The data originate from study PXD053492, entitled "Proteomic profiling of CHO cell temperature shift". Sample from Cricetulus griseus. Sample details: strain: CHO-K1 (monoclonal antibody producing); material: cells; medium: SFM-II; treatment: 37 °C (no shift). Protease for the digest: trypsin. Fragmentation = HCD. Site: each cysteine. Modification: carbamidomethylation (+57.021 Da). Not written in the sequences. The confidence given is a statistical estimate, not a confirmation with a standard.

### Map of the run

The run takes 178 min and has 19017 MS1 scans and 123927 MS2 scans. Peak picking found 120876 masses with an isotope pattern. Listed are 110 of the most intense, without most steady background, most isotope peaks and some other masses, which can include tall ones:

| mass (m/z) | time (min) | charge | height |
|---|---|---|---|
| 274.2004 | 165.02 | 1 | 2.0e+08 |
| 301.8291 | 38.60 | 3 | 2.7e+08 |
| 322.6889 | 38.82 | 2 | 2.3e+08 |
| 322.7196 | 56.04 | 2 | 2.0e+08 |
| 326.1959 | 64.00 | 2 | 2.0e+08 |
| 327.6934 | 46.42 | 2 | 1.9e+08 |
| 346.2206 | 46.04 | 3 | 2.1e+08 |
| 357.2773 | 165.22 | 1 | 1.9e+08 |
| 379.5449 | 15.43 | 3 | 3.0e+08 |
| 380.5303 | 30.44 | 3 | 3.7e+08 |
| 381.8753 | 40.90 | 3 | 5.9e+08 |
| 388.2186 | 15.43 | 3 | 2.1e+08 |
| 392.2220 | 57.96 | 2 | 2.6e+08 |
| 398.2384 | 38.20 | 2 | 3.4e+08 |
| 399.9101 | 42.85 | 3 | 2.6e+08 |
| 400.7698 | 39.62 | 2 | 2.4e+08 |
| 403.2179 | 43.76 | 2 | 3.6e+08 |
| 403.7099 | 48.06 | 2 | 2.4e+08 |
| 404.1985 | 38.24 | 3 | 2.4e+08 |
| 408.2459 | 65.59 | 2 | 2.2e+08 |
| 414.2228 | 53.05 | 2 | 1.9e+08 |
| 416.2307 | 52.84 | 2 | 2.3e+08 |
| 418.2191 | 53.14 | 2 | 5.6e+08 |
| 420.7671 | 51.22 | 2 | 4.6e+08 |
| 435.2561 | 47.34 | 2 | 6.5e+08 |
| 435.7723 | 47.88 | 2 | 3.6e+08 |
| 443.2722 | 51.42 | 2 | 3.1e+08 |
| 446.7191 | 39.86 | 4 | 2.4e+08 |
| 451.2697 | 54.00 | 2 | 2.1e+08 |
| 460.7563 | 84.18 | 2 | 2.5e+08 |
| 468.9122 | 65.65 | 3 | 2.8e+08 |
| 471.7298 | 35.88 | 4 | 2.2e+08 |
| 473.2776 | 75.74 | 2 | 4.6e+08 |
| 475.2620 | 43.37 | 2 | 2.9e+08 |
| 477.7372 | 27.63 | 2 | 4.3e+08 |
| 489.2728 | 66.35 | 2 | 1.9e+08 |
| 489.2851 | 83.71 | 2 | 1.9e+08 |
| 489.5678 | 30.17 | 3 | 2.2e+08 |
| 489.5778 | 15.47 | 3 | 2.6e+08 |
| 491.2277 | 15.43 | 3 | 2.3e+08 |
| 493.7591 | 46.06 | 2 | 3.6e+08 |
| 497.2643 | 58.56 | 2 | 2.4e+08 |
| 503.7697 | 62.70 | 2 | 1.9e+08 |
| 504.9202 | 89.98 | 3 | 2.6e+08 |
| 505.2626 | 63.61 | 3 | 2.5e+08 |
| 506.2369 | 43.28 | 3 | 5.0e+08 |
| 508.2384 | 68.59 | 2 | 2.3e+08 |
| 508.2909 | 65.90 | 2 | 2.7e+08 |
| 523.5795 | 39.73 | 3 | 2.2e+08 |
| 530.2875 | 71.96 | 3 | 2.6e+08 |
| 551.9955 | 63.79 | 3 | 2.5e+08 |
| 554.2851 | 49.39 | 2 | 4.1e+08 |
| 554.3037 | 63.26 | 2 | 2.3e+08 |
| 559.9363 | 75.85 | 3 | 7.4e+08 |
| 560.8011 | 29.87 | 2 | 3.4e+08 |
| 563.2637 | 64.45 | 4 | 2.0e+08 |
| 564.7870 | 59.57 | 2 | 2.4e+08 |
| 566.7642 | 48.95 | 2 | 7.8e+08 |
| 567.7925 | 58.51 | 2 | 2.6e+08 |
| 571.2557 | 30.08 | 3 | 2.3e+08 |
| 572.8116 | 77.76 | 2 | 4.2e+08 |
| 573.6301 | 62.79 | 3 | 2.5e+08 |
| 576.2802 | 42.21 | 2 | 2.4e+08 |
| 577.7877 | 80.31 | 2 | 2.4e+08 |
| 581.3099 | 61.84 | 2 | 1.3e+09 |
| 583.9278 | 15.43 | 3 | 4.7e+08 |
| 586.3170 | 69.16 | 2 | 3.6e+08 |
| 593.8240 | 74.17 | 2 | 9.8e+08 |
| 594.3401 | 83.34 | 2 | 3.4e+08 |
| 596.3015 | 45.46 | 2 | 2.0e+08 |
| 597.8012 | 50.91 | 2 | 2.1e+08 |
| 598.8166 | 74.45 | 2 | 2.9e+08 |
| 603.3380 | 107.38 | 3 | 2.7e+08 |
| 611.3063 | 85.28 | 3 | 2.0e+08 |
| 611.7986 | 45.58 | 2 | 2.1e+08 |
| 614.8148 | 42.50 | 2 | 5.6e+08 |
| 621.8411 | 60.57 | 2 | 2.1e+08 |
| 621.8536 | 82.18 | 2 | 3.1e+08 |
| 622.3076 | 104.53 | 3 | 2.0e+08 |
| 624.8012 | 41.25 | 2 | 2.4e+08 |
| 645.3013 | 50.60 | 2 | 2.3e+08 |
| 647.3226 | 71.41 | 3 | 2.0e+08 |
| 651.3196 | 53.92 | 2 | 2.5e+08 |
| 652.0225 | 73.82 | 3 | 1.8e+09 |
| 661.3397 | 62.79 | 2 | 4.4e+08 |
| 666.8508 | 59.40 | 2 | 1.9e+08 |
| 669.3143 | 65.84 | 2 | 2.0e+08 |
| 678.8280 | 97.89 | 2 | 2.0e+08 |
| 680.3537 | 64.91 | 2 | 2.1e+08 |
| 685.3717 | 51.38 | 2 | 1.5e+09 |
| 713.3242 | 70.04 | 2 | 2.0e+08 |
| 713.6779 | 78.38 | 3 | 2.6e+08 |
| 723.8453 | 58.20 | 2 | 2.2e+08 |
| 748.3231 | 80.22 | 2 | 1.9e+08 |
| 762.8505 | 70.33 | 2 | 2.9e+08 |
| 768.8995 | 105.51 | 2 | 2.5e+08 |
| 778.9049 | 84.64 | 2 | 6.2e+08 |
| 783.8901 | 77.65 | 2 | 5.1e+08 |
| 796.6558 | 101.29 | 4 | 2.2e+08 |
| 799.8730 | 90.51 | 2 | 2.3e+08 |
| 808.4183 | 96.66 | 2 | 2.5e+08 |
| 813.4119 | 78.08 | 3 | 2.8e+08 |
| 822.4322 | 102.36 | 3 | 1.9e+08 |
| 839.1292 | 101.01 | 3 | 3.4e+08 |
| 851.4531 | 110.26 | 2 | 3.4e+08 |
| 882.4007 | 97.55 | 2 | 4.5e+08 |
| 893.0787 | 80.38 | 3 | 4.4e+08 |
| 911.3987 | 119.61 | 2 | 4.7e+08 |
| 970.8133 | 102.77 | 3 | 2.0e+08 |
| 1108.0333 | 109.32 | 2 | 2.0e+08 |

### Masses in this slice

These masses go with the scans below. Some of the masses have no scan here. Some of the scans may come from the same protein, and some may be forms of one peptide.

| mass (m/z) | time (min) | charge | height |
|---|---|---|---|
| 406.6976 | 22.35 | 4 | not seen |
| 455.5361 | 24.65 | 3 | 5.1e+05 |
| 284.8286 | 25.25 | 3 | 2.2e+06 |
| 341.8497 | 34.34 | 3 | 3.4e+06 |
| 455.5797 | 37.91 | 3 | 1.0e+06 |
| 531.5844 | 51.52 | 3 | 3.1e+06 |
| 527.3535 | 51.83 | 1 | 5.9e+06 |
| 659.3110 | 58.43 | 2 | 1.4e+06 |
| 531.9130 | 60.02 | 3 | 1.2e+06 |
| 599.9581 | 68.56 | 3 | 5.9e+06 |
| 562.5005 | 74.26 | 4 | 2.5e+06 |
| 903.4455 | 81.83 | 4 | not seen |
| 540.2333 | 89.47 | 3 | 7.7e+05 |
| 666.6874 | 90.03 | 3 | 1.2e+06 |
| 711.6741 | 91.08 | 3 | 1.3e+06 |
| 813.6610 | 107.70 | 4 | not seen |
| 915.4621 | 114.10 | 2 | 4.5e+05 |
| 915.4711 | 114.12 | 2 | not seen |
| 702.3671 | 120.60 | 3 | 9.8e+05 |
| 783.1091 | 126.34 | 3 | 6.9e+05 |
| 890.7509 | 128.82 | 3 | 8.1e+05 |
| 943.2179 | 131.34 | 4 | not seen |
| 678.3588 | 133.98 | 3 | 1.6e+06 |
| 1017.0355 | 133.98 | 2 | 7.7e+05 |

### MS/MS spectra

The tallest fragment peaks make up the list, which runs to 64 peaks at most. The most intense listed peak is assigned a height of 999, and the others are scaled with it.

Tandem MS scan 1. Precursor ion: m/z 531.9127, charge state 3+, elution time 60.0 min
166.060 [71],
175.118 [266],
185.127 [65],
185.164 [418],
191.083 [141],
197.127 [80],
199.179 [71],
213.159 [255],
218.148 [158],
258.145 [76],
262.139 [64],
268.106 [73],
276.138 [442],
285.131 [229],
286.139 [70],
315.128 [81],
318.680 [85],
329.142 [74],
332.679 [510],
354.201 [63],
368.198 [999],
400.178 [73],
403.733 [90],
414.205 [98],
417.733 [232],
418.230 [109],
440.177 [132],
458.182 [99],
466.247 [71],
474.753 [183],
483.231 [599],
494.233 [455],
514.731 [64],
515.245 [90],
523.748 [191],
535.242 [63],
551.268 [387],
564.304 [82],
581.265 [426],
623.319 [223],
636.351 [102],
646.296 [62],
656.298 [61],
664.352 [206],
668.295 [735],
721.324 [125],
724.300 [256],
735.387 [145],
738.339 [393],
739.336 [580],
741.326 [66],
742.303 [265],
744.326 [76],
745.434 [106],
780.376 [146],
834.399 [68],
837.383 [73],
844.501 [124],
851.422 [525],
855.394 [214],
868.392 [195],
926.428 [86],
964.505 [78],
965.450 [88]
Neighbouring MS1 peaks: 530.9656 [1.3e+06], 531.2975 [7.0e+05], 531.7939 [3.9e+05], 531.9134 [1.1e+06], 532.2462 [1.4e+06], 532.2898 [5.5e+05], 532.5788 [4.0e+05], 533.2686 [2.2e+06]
Hits:
1. FHPN[Deamidated]GSTLASSGFDR 90%
Assignments: {"175.12": "y1", "285.13": "b2", "458.18": "internal PN[Deamidated]GST", "494.23": "y4", "581.27": "y5", "646.30": "y13-H2O^2", "668.30": "y6", "721.32": "y7-H2O", "724.30": "b7-H2O", "739.34": "y7", "742.30": "b7", "834.40": "y8-H2O", "837.38": "b8-H2O", "855.39": "b8", "926.43": "b9"}

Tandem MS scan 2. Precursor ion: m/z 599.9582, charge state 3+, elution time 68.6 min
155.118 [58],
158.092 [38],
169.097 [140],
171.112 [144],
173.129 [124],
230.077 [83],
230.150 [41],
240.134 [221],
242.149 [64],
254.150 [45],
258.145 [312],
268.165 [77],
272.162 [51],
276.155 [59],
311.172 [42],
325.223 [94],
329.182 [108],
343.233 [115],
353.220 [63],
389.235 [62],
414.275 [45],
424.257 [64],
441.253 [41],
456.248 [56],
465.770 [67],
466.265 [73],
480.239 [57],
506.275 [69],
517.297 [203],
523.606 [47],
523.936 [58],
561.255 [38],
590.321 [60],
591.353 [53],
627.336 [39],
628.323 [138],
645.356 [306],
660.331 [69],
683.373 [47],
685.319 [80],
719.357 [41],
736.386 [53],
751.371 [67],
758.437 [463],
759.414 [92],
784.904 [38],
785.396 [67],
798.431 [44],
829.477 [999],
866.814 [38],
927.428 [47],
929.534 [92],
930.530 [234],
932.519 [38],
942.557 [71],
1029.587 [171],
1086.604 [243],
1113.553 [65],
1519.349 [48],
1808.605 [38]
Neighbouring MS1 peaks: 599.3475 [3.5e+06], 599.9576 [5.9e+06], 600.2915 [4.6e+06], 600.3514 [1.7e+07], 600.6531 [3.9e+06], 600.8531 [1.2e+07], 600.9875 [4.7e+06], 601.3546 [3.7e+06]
Hits:
1. GGDPTKEPEQVVHYEI 90%
Assignments: {"230.08": "b3", "523.61": "y13^3", "523.94": "y13^3 13C", "561.26": "b11-NH3^2", "660.33": "y5", "685.32": "b7", "736.39": "y12^2", "759.41": "y6", "784.90": "y13^2", "1113.55": "y9"}

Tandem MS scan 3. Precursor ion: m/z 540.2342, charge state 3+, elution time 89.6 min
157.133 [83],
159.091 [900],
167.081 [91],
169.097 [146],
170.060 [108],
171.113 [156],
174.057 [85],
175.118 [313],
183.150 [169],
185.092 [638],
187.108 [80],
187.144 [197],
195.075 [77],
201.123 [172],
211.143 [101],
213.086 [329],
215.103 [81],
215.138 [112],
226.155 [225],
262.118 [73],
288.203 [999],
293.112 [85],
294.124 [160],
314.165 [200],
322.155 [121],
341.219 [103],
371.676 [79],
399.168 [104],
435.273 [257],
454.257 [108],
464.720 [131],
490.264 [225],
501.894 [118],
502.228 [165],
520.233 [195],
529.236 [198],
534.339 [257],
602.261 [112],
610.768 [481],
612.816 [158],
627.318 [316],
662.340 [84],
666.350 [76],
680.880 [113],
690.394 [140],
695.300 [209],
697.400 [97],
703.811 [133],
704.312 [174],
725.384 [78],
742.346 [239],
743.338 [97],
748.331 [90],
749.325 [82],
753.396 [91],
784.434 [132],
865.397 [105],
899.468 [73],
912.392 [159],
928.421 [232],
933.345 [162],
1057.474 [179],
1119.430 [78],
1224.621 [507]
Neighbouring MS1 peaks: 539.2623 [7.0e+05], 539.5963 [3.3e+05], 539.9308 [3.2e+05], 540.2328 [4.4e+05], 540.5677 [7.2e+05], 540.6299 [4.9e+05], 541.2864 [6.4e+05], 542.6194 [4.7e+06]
Hits:
1. DPWYEWDHSDLR 99%
Assignments: {"159.09": "imm W", "175.12": "y1", "185.09": "a2", "195.08": "b2-H2O", "213.09": "b2", "288.20": "y2", "293.11": "internal YE", "314.17": "y5^2", "371.68": "y6^2", "399.17": "b3", "464.72": "y7^2", "490.26": "y4", "501.89": "y11^3", "502.23": "y11^3 13C", "520.23": "y8-H2O^2", "529.24": "y8^2", "602.26": "y9-NH3^2", "610.77": "y9^2", "627.32": "y5", "695.30": "y10-NH3^2", "703.81": "y10^2", "704.31": "y10^2 13C", "742.35": "y6", "743.34": "y11-H2O^2", "928.42": "y7", "1057.47": "y8"}
Likely interfering peptide: AVPKPDLDSYVFLR (3+), giving b2 171.11, y3 435.27, y4 534.34, y5 697.40, y6 784.43, y10 1224.62

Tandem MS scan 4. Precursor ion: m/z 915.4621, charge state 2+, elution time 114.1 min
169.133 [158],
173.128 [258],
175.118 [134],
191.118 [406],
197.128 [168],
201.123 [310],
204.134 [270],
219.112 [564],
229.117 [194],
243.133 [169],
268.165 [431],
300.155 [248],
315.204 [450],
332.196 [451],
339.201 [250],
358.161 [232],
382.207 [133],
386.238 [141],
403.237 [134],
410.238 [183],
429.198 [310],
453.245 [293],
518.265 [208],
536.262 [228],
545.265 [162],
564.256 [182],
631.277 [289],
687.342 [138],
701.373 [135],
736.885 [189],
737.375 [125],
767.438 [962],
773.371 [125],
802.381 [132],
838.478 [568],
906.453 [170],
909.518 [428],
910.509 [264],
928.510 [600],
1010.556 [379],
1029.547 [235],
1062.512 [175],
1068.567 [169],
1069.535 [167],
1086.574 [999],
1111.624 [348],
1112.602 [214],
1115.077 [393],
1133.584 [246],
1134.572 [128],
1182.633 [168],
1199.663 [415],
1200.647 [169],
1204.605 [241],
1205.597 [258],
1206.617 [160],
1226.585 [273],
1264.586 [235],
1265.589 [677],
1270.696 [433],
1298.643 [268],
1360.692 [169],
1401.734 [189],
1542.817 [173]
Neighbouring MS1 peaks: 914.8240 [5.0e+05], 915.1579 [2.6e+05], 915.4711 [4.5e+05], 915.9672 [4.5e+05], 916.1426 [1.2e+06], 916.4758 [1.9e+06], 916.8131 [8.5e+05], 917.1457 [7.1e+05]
Hits:
1. DLEAMALGTPTEAIEIR 99%
Assignments: {"175.12": "y1", "201.12": "a2", "229.12": "b2", "300.16": "internal TPT", "358.16": "b3", "429.20": "b4", "631.28": "b6", "701.37": "y13^2", "736.89": "y14^2", "906.45": "prec-H2O^2", "910.51": "y8-H2O", "928.51": "y8", "1029.55": "y9", "1068.57": "y10-H2O", "1069.54": "y10-NH3", "1086.57": "y10", "1182.63": "y11-NH3", "1199.66": "y11", "1270.70": "y12", "1401.73": "y13"}

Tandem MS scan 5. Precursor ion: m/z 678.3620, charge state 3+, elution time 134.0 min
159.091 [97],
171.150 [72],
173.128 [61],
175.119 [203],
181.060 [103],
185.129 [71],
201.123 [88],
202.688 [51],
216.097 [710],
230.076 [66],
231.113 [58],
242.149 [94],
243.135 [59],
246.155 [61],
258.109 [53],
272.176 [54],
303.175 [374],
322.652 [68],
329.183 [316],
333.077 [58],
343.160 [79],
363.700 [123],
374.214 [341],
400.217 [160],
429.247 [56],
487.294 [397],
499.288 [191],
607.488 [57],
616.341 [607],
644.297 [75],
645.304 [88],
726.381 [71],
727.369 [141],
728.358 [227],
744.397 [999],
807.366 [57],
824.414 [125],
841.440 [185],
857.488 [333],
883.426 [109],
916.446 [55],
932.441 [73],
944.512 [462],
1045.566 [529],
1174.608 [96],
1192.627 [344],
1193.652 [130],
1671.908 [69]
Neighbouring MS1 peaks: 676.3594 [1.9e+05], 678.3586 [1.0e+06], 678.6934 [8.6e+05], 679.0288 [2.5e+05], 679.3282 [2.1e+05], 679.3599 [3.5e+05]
Hits:
1. SQLAVNDIFTSLQEIAGAR 90%
Assignments: {"173.13": "internal SL-CO", "175.12": "y1", "185.13": "internal LA", "201.12": "internal SL", "216.10": "b2", "230.08": "internal ND", "242.15": "internal QL", "243.14": "internal EI", "246.16": "y2", "258.11": "internal QE", "303.18": "y3", "329.18": "b3", "343.16": "internal NDI", "363.70": "y7-H2O^2", "374.21": "y4", "400.22": "b4", "429.25": "y8^2", "487.29": "y5", "499.29": "b5", "616.34": "y6", "726.38": "y7-H2O", "727.37": "y7-NH3", "728.36": "b7", "744.40": "y7", "824.41": "b8-NH3", "841.44": "b8", "857.49": "y8", "944.51": "y9", "1045.57": "y10", "1174.61": "y11-H2O", "1192.63": "y11"}

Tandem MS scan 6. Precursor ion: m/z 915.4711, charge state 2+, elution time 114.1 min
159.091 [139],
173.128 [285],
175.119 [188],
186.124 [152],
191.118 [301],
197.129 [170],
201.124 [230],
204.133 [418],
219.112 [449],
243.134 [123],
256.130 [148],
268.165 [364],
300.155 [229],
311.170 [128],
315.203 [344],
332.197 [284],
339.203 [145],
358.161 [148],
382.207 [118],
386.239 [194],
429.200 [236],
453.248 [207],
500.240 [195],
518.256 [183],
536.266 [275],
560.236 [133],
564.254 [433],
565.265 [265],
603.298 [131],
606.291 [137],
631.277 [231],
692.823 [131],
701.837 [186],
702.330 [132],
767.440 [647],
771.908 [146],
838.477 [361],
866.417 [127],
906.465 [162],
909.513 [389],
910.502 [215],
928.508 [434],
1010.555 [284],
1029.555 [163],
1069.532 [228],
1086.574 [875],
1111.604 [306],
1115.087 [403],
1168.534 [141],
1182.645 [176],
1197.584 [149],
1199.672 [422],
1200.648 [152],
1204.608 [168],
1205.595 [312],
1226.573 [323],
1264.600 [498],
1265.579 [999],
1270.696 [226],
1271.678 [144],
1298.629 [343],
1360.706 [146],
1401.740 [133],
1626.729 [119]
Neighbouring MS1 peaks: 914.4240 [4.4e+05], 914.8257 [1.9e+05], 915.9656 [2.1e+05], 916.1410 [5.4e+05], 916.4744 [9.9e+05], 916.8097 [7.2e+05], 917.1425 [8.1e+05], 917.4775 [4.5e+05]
Same precursor as scan 4 and at about the same time. Recurring here: that scan's b6, y1, y8, y9, y10, y11, y12 and y13.
Hits:
1. DLEAMALGTPTEAIEIR 99%
Assignments: {"175.12": "y1", "201.12": "a2", "256.13": "internal GTP", "300.16": "internal TPT", "358.16": "b3", "429.20": "b4", "560.24": "b5", "631.28": "b6", "906.47": "prec-H2O^2", "910.50": "y8-H2O", "928.51": "y8", "1029.56": "y9", "1086.57": "y10", "1182.65": "y11-NH3", "1199.67": "y11", "1270.70": "y12", "1401.74": "y13"}

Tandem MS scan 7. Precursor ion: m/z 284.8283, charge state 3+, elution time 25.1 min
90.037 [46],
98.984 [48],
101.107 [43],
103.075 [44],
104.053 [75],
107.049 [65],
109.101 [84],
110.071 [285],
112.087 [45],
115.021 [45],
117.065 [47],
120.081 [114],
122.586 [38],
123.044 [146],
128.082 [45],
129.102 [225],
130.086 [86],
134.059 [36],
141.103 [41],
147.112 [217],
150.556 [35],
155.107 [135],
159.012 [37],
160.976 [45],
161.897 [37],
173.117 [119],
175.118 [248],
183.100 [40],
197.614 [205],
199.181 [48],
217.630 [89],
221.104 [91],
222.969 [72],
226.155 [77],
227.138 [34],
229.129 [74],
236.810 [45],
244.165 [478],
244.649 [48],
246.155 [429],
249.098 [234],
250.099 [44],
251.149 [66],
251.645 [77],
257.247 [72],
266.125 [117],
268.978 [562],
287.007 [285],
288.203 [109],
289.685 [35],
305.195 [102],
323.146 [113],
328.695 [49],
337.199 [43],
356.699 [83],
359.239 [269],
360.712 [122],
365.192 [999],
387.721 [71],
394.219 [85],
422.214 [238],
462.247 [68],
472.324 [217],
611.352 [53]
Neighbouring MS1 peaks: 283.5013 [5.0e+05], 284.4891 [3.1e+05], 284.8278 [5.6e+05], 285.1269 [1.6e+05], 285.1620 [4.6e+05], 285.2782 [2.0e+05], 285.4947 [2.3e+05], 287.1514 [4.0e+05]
Hits: no confident match

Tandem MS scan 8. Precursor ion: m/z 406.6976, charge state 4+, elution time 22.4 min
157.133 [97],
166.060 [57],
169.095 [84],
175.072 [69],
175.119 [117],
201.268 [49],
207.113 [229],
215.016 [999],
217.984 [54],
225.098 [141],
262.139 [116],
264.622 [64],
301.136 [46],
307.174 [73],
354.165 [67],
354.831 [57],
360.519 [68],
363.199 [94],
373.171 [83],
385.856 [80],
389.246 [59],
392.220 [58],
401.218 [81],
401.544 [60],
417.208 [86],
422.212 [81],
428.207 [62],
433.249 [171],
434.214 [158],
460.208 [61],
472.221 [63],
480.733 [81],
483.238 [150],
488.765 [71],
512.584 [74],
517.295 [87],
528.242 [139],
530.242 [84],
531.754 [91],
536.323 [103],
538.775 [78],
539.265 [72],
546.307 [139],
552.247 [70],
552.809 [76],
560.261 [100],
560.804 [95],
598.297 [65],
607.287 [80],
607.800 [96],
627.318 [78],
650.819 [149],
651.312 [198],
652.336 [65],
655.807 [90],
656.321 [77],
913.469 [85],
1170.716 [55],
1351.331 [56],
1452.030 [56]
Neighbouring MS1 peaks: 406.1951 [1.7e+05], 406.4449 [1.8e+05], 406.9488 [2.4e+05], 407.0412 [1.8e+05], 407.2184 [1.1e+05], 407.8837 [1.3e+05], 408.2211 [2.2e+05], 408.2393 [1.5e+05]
Hits:
1. ANKPHQDCHFTIR 80%
2. other 20%
Assignments: {"175.12": "y1", "389.25": "y3", "417.21": "y6^2", "530.24": "y8-NH3^2", "536.32": "y4", "607.29": "y9^2", "655.81": "y10^2"}

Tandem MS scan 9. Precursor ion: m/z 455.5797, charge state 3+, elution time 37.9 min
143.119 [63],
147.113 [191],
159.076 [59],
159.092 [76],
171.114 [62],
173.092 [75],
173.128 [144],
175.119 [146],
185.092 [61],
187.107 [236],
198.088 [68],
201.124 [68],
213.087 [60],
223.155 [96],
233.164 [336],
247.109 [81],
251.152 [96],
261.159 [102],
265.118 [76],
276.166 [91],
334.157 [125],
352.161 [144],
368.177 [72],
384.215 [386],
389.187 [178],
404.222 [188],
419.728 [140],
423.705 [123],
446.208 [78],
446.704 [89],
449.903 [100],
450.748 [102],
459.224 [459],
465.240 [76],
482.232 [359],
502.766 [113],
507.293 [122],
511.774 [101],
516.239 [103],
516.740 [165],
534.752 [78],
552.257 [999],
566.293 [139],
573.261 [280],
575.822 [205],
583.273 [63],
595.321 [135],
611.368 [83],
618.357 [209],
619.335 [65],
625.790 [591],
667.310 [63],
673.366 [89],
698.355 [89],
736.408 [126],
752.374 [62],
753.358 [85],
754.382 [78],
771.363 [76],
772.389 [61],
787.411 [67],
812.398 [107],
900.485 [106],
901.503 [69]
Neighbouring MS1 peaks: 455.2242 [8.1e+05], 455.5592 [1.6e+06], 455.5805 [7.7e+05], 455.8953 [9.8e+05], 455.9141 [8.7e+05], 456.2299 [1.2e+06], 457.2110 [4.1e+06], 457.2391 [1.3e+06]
Hits:
1. DVHLLNSARPDK 99%
Assignments: {"147.11": "y1", "187.11": "a2", "334.16": "b3-H2O", "352.16": "b3", "384.22": "y10^3", "449.90": "prec-NH3^3", "450.75": "y8^2", "465.24": "b4", "507.29": "y9^2", "575.82": "y10^2", "673.37": "y6", "787.41": "y7", "900.49": "y8"}

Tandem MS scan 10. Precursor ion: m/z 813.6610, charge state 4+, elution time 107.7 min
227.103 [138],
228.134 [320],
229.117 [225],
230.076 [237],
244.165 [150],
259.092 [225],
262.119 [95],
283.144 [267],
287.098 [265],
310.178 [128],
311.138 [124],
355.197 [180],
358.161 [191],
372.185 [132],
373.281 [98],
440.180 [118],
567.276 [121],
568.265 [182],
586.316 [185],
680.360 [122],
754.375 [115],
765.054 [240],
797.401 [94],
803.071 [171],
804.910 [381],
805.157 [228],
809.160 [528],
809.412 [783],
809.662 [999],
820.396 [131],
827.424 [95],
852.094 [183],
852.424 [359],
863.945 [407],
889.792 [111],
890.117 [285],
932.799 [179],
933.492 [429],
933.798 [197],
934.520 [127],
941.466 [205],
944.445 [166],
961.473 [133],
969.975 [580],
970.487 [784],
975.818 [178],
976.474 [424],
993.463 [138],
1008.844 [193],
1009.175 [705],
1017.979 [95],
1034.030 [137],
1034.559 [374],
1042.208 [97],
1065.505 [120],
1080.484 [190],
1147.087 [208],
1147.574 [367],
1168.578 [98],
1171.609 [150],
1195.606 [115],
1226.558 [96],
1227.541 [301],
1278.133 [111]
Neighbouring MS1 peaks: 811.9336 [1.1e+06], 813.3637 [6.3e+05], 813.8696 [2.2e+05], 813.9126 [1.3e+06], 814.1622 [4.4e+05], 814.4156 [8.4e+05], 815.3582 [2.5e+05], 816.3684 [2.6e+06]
Hits:
1. QVVEEIFNPEKPDPTDIEHTSSGLTDLLK 99%
Assignments: {"227.10": "internal PE", "228.13": "b2", "229.12": "internal VE", "259.09": "internal EE", "262.12": "internal FN", "310.18": "b3-NH3", "355.20": "internal PEK", "358.16": "internal VEE", "373.28": "y3", "567.28": "b5-H2O", "568.27": "b5-NH3", "586.32": "y11^2", "680.36": "b6-H2O", "754.38": "b13-H2O^2", "765.05": "y21^3", "803.07": "y22^3", "809.16": "prec-H2O^4", "809.41": "prec-NH3^4", "809.66": "prec-NH3^4 13C", "827.42": "b7-H2O", "852.09": "y23^3", "852.42": "y23^3 13C", "863.95": "y16^2", "889.79": "y24^3", "932.80": "y25^3", "941.47": "b8-H2O", "961.47": "y18-NH3^2", "969.98": "y18^2", "975.82": "y26^3", "976.47": "b17^2", "1008.84": "y27^3", "1034.03": "y19^2", "1034.56": "y10", "1147.09": "y21^2", "1171.61": "y11", "1195.61": "y22-NH3^2"}

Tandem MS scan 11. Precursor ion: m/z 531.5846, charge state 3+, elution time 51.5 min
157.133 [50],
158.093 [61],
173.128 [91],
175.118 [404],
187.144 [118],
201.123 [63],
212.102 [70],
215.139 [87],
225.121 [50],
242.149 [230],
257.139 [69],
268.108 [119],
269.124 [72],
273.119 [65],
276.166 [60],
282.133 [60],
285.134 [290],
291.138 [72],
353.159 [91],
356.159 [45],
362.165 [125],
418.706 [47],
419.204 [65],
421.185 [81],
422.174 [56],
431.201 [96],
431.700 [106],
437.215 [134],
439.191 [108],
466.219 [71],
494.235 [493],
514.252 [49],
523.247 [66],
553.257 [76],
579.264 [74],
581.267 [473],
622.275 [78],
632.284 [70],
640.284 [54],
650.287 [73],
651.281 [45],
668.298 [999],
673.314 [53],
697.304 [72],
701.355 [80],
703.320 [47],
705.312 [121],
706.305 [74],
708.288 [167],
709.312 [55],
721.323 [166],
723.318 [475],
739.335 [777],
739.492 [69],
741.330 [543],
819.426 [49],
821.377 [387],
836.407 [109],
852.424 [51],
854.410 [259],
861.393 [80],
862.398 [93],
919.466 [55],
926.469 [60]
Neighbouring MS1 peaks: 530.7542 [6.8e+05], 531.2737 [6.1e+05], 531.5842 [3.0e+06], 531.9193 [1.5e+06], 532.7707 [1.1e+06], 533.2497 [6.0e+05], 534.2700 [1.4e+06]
Against scan 1, the neutral mass is about 0.98 Da lighter. Shared peaks include that scan's b2, y1, y4, y5, y6 and y7. Moved by the same mass: that scan's b7 to 741.33, b8 to 854.41.
Hits:
1. FHPNGSTLASSGFDR 99%
Assignments: {"158.09": "y1-NH3", "175.12": "y1", "187.14": "internal TL-CO", "212.10": "internal PN", "215.14": "internal TL", "257.14": "a2", "269.12": "internal PNG", "273.12": "y2-NH3", "282.13": "y5-H2O^2", "285.13": "b2", "291.14": "y5^2", "356.16": "internal PNGS", "362.17": "b7-H2O^2", "418.71": "b8-H2O^2", "419.20": "y3-H2O", "437.22": "y3", "494.24": "y4", "553.26": "b5", "581.27": "y5", "622.28": "b6-H2O", "640.28": "b6", "650.29": "y6-H2O", "651.28": "y6-NH3", "668.30": "y6", "721.32": "y7-H2O", "723.32": "b7-H2O", "739.34": "y7", "741.33": "b7", "836.41": "b8-H2O", "852.42": "y8", "854.41": "b8"}

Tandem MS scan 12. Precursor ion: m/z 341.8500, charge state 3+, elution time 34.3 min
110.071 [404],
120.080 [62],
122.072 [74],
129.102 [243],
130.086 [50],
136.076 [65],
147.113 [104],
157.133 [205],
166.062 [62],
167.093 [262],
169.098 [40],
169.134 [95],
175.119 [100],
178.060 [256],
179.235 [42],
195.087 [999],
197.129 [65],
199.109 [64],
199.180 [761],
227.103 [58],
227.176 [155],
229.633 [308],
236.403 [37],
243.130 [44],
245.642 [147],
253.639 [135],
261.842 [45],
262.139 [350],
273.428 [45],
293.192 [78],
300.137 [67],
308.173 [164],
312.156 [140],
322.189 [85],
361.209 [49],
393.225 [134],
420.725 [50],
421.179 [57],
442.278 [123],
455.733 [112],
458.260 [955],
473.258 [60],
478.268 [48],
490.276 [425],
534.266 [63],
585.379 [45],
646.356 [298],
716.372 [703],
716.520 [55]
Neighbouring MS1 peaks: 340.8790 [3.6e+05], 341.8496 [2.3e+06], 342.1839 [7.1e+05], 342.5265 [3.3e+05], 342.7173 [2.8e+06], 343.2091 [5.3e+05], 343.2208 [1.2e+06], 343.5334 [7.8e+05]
Hits:
1. IGHPEPAFR 99%
Assignments: {"110.07": "imm H", "120.08": "imm F", "175.12": "y1", "245.64": "y4^2", "308.17": "b3", "322.19": "y2", "393.23": "y3", "455.73": "y8^2", "473.26": "y4-NH3", "490.28": "y4", "534.27": "b5", "716.37": "y6"}

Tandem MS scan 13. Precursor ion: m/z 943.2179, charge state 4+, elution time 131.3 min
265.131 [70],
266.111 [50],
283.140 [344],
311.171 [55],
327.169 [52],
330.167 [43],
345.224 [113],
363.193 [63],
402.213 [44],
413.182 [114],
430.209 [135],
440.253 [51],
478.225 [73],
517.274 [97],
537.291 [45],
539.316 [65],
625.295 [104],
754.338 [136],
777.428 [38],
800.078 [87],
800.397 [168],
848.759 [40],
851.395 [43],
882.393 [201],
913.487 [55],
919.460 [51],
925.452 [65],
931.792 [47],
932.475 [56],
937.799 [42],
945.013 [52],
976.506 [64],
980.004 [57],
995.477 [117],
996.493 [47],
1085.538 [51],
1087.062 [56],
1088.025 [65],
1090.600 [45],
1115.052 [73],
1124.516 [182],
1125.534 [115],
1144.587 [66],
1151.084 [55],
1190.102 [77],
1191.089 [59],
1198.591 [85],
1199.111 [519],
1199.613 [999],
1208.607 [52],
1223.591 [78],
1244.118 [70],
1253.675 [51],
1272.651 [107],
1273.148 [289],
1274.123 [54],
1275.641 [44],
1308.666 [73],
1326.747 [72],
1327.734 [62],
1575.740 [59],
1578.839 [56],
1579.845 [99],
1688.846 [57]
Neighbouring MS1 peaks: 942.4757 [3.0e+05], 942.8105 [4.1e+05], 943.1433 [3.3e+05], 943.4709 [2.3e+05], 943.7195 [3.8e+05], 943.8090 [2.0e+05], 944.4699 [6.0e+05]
Hits:
1. LSELEDLLPSRPEVPNVIGETEEVELQEFDSTR 90%
Assignments: {"311.17": "internal VPN", "330.17": "b3", "363.19": "y3", "478.23": "y4", "625.30": "y5", "754.34": "y6", "800.40": "b7", "882.39": "y7", "913.49": "b8", "945.01": "b17^2", "995.48": "y8", "1088.03": "y19-NH3^2", "1124.52": "y9", "1223.59": "y10", "1253.68": "b11", "1578.84": "b14", "1579.85": "b14 13C"}

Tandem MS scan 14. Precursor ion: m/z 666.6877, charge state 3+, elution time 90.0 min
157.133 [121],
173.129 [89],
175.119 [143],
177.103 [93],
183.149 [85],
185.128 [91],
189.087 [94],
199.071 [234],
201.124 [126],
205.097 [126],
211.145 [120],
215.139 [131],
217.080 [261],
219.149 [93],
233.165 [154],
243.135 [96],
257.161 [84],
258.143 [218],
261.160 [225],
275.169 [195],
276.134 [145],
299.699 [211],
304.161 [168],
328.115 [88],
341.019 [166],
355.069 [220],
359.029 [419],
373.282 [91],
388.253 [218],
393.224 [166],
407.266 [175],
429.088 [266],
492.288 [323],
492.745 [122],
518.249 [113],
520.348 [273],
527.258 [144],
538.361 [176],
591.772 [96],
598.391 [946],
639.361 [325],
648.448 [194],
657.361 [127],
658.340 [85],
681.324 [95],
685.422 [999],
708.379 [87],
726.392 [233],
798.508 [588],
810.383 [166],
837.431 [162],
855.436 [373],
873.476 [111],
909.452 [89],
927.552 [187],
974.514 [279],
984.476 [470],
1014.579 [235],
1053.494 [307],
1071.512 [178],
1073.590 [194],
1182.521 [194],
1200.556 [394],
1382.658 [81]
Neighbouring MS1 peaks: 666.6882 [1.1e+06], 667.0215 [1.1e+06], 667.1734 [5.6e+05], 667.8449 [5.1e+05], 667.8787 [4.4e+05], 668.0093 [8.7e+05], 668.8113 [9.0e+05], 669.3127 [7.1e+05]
Hits:
1. ALAHVFSEESELSPLLQK 99%
Assignments: {"157.13": "a2", "173.13": "internal LS-CO", "183.15": "internal PL-CO", "185.13": "b2", "189.09": "internal SE-CO", "199.07": "internal SE-H2O", "201.12": "internal LS", "211.15": "internal PL", "215.14": "internal EL-CO", "217.08": "internal SE", "243.14": "internal EL", "257.16": "y2-H2O", "258.14": "y2-NH3", "275.17": "y2", "299.70": "y5^2", "388.25": "y3", "393.22": "b4", "492.29": "b5", "492.75": "b9^2", "527.26": "b10-H2O^2", "591.77": "b11-H2O^2", "598.39": "y5", "639.36": "b6", "685.42": "y6", "708.38": "b7-H2O", "726.39": "b7", "798.51": "y7", "837.43": "b8-H2O", "855.44": "b8", "927.55": "y8", "984.48": "b9", "1014.58": "y9", "1053.49": "b10-H2O", "1071.51": "b10", "1200.56": "b11", "1382.66": "b13-H2O"}

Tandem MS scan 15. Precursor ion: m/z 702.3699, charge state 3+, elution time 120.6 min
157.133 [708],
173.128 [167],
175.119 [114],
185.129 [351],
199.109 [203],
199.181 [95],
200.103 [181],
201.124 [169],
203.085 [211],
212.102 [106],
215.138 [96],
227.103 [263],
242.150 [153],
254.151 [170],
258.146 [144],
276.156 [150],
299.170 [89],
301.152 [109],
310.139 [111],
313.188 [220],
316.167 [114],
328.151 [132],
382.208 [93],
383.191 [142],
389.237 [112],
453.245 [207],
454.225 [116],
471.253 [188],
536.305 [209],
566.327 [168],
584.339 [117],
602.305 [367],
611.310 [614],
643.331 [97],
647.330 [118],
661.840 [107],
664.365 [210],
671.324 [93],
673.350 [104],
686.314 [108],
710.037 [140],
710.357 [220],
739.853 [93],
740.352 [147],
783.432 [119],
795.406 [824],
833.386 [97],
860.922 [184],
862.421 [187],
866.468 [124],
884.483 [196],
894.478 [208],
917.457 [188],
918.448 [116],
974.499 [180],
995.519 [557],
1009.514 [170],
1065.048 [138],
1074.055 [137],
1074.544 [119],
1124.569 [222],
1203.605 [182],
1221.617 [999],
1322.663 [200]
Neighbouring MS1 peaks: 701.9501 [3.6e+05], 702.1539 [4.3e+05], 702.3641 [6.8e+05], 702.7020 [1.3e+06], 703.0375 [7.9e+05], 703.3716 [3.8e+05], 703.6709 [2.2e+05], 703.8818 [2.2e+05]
Hits:
1. ALQGTIAQTPETVMQFLEK 99%
Assignments: {"157.13": "a2", "173.13": "internal TV-CO", "185.13": "b2", "199.11": "internal TP", "200.10": "internal AQ", "201.12": "internal TV", "215.14": "internal TI", "227.10": "internal PE", "242.15": "internal LQ", "258.15": "y2-H2O", "276.16": "y2", "299.17": "internal LQG", "301.15": "internal AQT", "310.14": "internal TPE-H2O", "313.19": "b3", "328.15": "internal TPE", "389.24": "y3", "453.25": "b5-H2O", "454.23": "b5-NH3", "471.25": "b5", "536.31": "y4", "566.33": "b6-H2O", "584.34": "b6", "602.31": "y10-H2O^2", "611.31": "y10^2", "647.33": "y5-NH3", "661.84": "y11^2", "664.37": "y5", "686.31": "internal PETVMQ", "783.43": "b8", "795.41": "y6", "866.47": "b9-H2O", "884.48": "b9", "894.48": "y7", "995.52": "y8", "1124.57": "y9", "1203.61": "y10-H2O", "1221.62": "y10", "1322.66": "y11"}

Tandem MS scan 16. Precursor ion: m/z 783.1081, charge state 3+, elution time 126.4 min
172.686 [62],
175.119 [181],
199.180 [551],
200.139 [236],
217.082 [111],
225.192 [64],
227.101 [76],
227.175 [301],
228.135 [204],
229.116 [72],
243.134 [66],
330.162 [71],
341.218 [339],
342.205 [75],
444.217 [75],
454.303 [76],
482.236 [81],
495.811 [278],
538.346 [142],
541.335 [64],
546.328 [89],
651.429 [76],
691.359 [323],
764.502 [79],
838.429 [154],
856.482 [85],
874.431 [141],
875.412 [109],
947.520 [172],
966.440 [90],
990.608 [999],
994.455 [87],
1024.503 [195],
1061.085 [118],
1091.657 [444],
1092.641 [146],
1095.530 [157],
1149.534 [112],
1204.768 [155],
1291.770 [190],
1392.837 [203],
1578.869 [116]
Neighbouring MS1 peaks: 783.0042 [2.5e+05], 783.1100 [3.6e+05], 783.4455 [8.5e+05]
Hits:
1. LINLSEVDATSLTPELLLHIR 99%
Assignments: {"175.12": "y1", "199.18": "a2", "200.14": "internal IN-CO", "217.08": "internal SE", "227.10": "internal PE", "227.18": "b2", "228.14": "internal IN", "229.12": "internal EV", "243.13": "internal EL", "341.22": "b3", "454.30": "b4", "495.81": "y8^2", "538.35": "y4", "541.34": "b5", "546.33": "y9^2", "651.43": "y5", "764.50": "y6", "947.52": "y17^2", "990.61": "y8", "1061.09": "y19^2", "1091.66": "y9", "1291.77": "y11", "1392.84": "y12", "1578.87": "y14"}

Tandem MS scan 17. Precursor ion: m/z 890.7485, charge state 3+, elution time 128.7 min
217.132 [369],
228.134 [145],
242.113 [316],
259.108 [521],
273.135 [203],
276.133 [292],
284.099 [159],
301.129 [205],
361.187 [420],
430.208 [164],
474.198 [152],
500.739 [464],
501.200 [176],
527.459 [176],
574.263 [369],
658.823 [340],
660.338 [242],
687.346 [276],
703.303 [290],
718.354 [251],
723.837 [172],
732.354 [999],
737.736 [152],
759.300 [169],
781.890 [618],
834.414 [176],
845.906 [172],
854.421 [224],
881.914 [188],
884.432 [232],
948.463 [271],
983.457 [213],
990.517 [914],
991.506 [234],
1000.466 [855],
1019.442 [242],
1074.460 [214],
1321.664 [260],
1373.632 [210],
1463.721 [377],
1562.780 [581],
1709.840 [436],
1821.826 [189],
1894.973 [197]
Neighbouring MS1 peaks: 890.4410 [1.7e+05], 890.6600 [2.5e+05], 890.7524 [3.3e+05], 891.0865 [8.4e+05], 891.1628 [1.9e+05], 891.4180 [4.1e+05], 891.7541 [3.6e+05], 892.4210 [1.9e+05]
Hits: no peptide assigned

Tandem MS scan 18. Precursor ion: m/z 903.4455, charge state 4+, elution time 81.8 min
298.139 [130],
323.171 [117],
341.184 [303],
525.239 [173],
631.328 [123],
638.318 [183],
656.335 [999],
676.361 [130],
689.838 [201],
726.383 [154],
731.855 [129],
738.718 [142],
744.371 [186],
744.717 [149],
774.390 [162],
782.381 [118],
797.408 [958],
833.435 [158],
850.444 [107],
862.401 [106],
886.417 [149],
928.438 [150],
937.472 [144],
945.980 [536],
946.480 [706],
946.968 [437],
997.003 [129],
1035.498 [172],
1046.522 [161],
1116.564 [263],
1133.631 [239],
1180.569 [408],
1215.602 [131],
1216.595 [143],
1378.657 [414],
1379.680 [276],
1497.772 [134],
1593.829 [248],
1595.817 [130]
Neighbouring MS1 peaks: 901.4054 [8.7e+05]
Hits:
1. RSPLSDPPSQDPTPAATPEAPPAISTVVHATDEEK as its M+2 isotope 90%
Assignments: {"298.14": "internal PEA", "341.18": "internal TPAA", "638.32": "b6-H2O", "656.34": "b6", "689.84": "b13^2", "744.37": "y22^3", "797.41": "y15^2", "850.44": "b8", "928.44": "y8", "937.47": "b9", "945.98": "y18^2", "946.48": "y18^2 13C", "1180.57": "b11", "1215.60": "y11", "1216.60": "y11 13C", "1378.66": "b13", "1593.83": "y15"}

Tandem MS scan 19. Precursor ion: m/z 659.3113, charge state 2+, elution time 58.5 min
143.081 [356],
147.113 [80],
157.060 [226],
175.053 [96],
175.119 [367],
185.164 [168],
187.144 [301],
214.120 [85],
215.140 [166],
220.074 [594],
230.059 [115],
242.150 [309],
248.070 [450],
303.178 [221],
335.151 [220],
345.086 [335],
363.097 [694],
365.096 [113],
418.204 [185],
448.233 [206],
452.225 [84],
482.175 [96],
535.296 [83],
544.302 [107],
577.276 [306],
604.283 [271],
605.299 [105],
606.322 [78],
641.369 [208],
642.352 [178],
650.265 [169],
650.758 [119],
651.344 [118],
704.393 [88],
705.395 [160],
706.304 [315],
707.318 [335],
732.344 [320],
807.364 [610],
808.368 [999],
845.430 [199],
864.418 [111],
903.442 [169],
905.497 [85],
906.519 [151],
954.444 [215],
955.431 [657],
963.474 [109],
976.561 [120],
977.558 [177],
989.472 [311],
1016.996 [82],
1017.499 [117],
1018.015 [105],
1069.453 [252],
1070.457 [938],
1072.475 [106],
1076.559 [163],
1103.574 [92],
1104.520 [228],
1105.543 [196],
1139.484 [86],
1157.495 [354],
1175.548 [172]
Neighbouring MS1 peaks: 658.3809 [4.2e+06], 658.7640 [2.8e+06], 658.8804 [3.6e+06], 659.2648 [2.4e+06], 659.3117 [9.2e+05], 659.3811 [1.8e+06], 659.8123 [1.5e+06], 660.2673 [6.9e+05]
Hits:
1. AAADGSLQWDGAR 99%
Assignments: {"143.08": "b2", "175.12": "y1", "214.12": "b3", "303.18": "y3", "418.20": "y4", "604.28": "y5", "732.34": "y6", "845.43": "y7", "989.47": "y9", "1072.48": "b11", "1104.52": "y10", "1175.55": "y11"}
Likely interfering peptide: CSDFTEEICR (2+), giving b2 248.07, y2 335.15, b3 363.10, y3 448.23, y4 577.28, y6 807.36

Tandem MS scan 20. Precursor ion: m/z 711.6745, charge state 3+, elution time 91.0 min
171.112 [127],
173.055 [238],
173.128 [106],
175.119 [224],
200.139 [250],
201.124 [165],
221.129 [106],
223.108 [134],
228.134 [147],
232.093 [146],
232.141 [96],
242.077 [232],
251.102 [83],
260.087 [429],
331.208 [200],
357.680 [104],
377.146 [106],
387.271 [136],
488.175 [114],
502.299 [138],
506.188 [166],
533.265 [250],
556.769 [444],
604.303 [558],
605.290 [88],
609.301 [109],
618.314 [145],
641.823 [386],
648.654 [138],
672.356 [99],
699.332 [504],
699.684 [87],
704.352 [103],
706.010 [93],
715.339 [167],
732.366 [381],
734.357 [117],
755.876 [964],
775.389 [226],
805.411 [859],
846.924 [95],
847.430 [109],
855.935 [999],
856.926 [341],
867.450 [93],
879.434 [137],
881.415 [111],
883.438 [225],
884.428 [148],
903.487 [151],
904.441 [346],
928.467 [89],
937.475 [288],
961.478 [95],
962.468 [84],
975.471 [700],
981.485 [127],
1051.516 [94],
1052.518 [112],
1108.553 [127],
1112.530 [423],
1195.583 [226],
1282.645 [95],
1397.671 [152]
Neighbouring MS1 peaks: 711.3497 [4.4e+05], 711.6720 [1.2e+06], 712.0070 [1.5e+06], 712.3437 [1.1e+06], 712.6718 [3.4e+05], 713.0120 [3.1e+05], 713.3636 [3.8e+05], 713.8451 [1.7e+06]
Hits:
1. DGSYTVIDGLHAEASDDLVR 99%
Assignments: {"171.11": "internal GL", "173.06": "b2", "173.13": "internal TV-CO", "175.12": "y1", "201.12": "internal TV", "223.11": "internal SY-CO", "232.09": "a3", "242.08": "b3-H2O", "251.10": "internal SY", "260.09": "b3", "387.27": "y3", "502.30": "y4", "506.19": "b5-H2O", "556.77": "y10^2", "604.30": "y11-H2O^2", "641.82": "y12^2", "699.33": "y13^2", "704.35": "y6", "715.34": "b14^2", "755.88": "y14^2", "775.39": "y7", "805.41": "y15^2", "846.92": "y16-H2O^2", "847.43": "y16-NH3^2", "855.94": "y16^2", "904.44": "y8", "928.47": "y17-H2O^2", "937.48": "y17^2", "975.47": "y9", "1112.53": "y10", "1282.65": "y12", "1397.67": "y13"}

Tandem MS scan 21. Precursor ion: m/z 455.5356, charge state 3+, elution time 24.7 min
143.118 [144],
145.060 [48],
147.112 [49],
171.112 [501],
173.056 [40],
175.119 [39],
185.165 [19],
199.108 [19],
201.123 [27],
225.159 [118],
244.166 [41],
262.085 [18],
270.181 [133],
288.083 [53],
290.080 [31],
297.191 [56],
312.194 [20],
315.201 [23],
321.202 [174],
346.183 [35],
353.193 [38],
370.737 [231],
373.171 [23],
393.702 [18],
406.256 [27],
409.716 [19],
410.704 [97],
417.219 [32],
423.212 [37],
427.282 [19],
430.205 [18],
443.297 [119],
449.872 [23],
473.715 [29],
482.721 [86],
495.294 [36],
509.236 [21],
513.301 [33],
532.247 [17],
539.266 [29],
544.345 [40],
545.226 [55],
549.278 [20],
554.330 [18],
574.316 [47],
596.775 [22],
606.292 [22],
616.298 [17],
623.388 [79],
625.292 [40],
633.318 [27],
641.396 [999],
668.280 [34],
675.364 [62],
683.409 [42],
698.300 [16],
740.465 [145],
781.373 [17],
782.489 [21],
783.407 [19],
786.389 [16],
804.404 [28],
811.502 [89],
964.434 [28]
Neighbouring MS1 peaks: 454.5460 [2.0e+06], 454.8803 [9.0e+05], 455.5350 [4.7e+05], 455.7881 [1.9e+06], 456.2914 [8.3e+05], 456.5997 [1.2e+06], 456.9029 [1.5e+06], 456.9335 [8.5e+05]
Hits:
1. N[Deamidated]GDICETSDKPK 90%
Assignments: {"145.06": "a2", "147.11": "y1", "173.06": "b2", "244.17": "y2", "288.08": "b3", "393.70": "y7-H2O^2", "473.72": "y8-H2O^2", "482.72": "y8^2", "539.27": "y9^2", "574.32": "y5", "596.78": "y10^2", "625.29": "y11^2", "675.36": "y6", "786.39": "y7-H2O", "804.40": "y7", "964.43": "y8"}

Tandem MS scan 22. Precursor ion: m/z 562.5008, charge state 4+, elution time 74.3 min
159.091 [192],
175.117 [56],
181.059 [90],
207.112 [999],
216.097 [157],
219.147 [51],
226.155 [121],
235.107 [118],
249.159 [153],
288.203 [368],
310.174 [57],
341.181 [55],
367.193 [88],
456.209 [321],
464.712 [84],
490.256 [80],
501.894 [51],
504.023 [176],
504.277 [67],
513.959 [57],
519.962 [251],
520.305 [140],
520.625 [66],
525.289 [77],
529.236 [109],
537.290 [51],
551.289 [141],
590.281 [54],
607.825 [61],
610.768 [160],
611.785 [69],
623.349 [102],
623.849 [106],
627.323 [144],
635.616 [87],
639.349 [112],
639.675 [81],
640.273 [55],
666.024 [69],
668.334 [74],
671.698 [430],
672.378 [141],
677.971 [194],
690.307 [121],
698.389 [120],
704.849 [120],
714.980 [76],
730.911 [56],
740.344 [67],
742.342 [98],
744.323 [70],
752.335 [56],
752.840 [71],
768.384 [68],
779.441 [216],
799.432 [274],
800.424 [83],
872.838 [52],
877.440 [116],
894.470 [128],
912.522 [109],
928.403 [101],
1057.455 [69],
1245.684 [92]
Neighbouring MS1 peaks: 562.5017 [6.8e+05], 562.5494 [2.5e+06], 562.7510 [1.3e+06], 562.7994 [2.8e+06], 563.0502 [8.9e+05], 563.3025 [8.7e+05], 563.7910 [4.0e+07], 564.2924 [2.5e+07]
Compared with scan 3, this peptide measures about 628.29 Da heavier. Shared peaks include that scan's y4, y5, y6, y7^2, y8, y8^2, y9^2 and y11^3.
Hits:
1. SQQERDPWYEWDHSDLR 99%
Assignments: {"159.09": "imm W", "175.12": "y1", "216.10": "b2", "288.20": "y2", "456.21": "y7-NH3^2", "464.71": "y7^2", "490.26": "y4", "501.89": "y11^3", "529.24": "y8^2", "610.77": "y9^2", "627.32": "y5", "677.97": "y15^3", "742.34": "y6", "744.32": "b6", "752.34": "y11^2", "752.84": "y11^2 13C", "1057.46": "y8"}

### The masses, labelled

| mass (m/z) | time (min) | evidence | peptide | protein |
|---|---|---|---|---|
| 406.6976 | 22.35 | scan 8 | ANKPHQDCHFTIR (uncertain) | Mipep, if the peptide is right |
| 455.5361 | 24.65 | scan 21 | N[Deamidated]GDICETSDKPK | Survival motor neuron protein (A0A8C2MJF9) |
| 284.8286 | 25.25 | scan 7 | not assigned | - |
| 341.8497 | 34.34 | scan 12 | IGHPEPAFR | Mipep |
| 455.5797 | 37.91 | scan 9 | DVHLLNSARPDK | Scfd2 |
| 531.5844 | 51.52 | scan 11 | FHPNGSTLASSGFDR | Snrnp40 |
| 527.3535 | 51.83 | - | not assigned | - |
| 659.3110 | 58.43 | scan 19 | AAADGSLQWDGAR | Rusf1 |
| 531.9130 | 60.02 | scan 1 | FHPN[Deamidated]GSTLASSGFDR | Snrnp40 |
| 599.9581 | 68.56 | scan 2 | GGDPTKEPEQVVHYEI | Ndufb8 |
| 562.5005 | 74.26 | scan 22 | SQQERDPWYEWDHSDLR | Ndufb8 |
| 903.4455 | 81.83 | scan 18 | RSPLSDPPSQDPTPAATPEAPPAISTVVHATDEEK as its M+2 isotope | Transforming acidic coiled-coil-containing protein 2 isoform X3 (A0A9J7K4Q4) |
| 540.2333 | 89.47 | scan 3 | DPWYEWDHSDLR | Ndufb8 |
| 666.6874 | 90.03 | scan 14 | ALAHVFSEESELSPLLQK | Scfd2 |
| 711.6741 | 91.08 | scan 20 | DGSYTVIDGLHAEASDDLVR | Mipep |
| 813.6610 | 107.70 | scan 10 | QVVEEIFNPEKPDPTDIEHTSSGLTDLLK | Scfd2 |
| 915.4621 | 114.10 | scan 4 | DLEAMALGTPTEAIEIR | Transforming acidic coiled-coil-containing protein 2 isoform X3 (A0A9J7K4Q4) |
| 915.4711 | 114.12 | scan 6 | DLEAMALGTPTEAIEIR | Transforming acidic coiled-coil-containing protein 2 isoform X3 (A0A9J7K4Q4) |
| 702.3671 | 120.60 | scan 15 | ALQGTIAQTPETVMQFLEK | Mipep |
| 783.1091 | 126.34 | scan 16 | LINLSEVDATSLTPELLLHIR | Scfd2 |
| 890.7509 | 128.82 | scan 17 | not assigned | - |
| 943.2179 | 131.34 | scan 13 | LSELEDLLPSRPEVPNVIGETEEVELQEFDSTR | Dnaja2 |
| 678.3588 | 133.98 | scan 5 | SQLAVNDIFTSLQEIAGAR | Scfd2 |
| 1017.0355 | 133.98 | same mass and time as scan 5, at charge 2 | SQLAVNDIFTSLQEIAGAR | Scfd2 |

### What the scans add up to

- Scans 2, 3 and 22: 3 peptides of NADH dehydrogenase [ubiquinone] 1 beta subcomplex subunit 8, mitochondrial (Ndufb8, A0A8C2LC04). These scans cover residues 82-98 and 171-186 of its 186 residues.
- Scans 4, 6 and 18: 2 peptides of Transforming acidic coiled-coil-containing protein 2 isoform X3 (LOC100754572, A0A9J7K4Q4). These scans cover residues 2187-2221 and 2365-2381 of its 2619 residues.
- Scans 5, 9, 10, 14 and 16: 5 peptides of Sec1 family domain containing 2 (Scfd2, A0A8C2M026). These scans cover residues 183-194, 197-217, 501-518, 533-551 and 578-606 of its 684 residues.
- Scans 12, 15 and 20: 3 peptides of Mitochondrial intermediate peptidase (Mipep, G3H8R2). These scans cover residues 132-140, 250-269 and 310-328 of its 718 residues. Scan 8 may belong here too.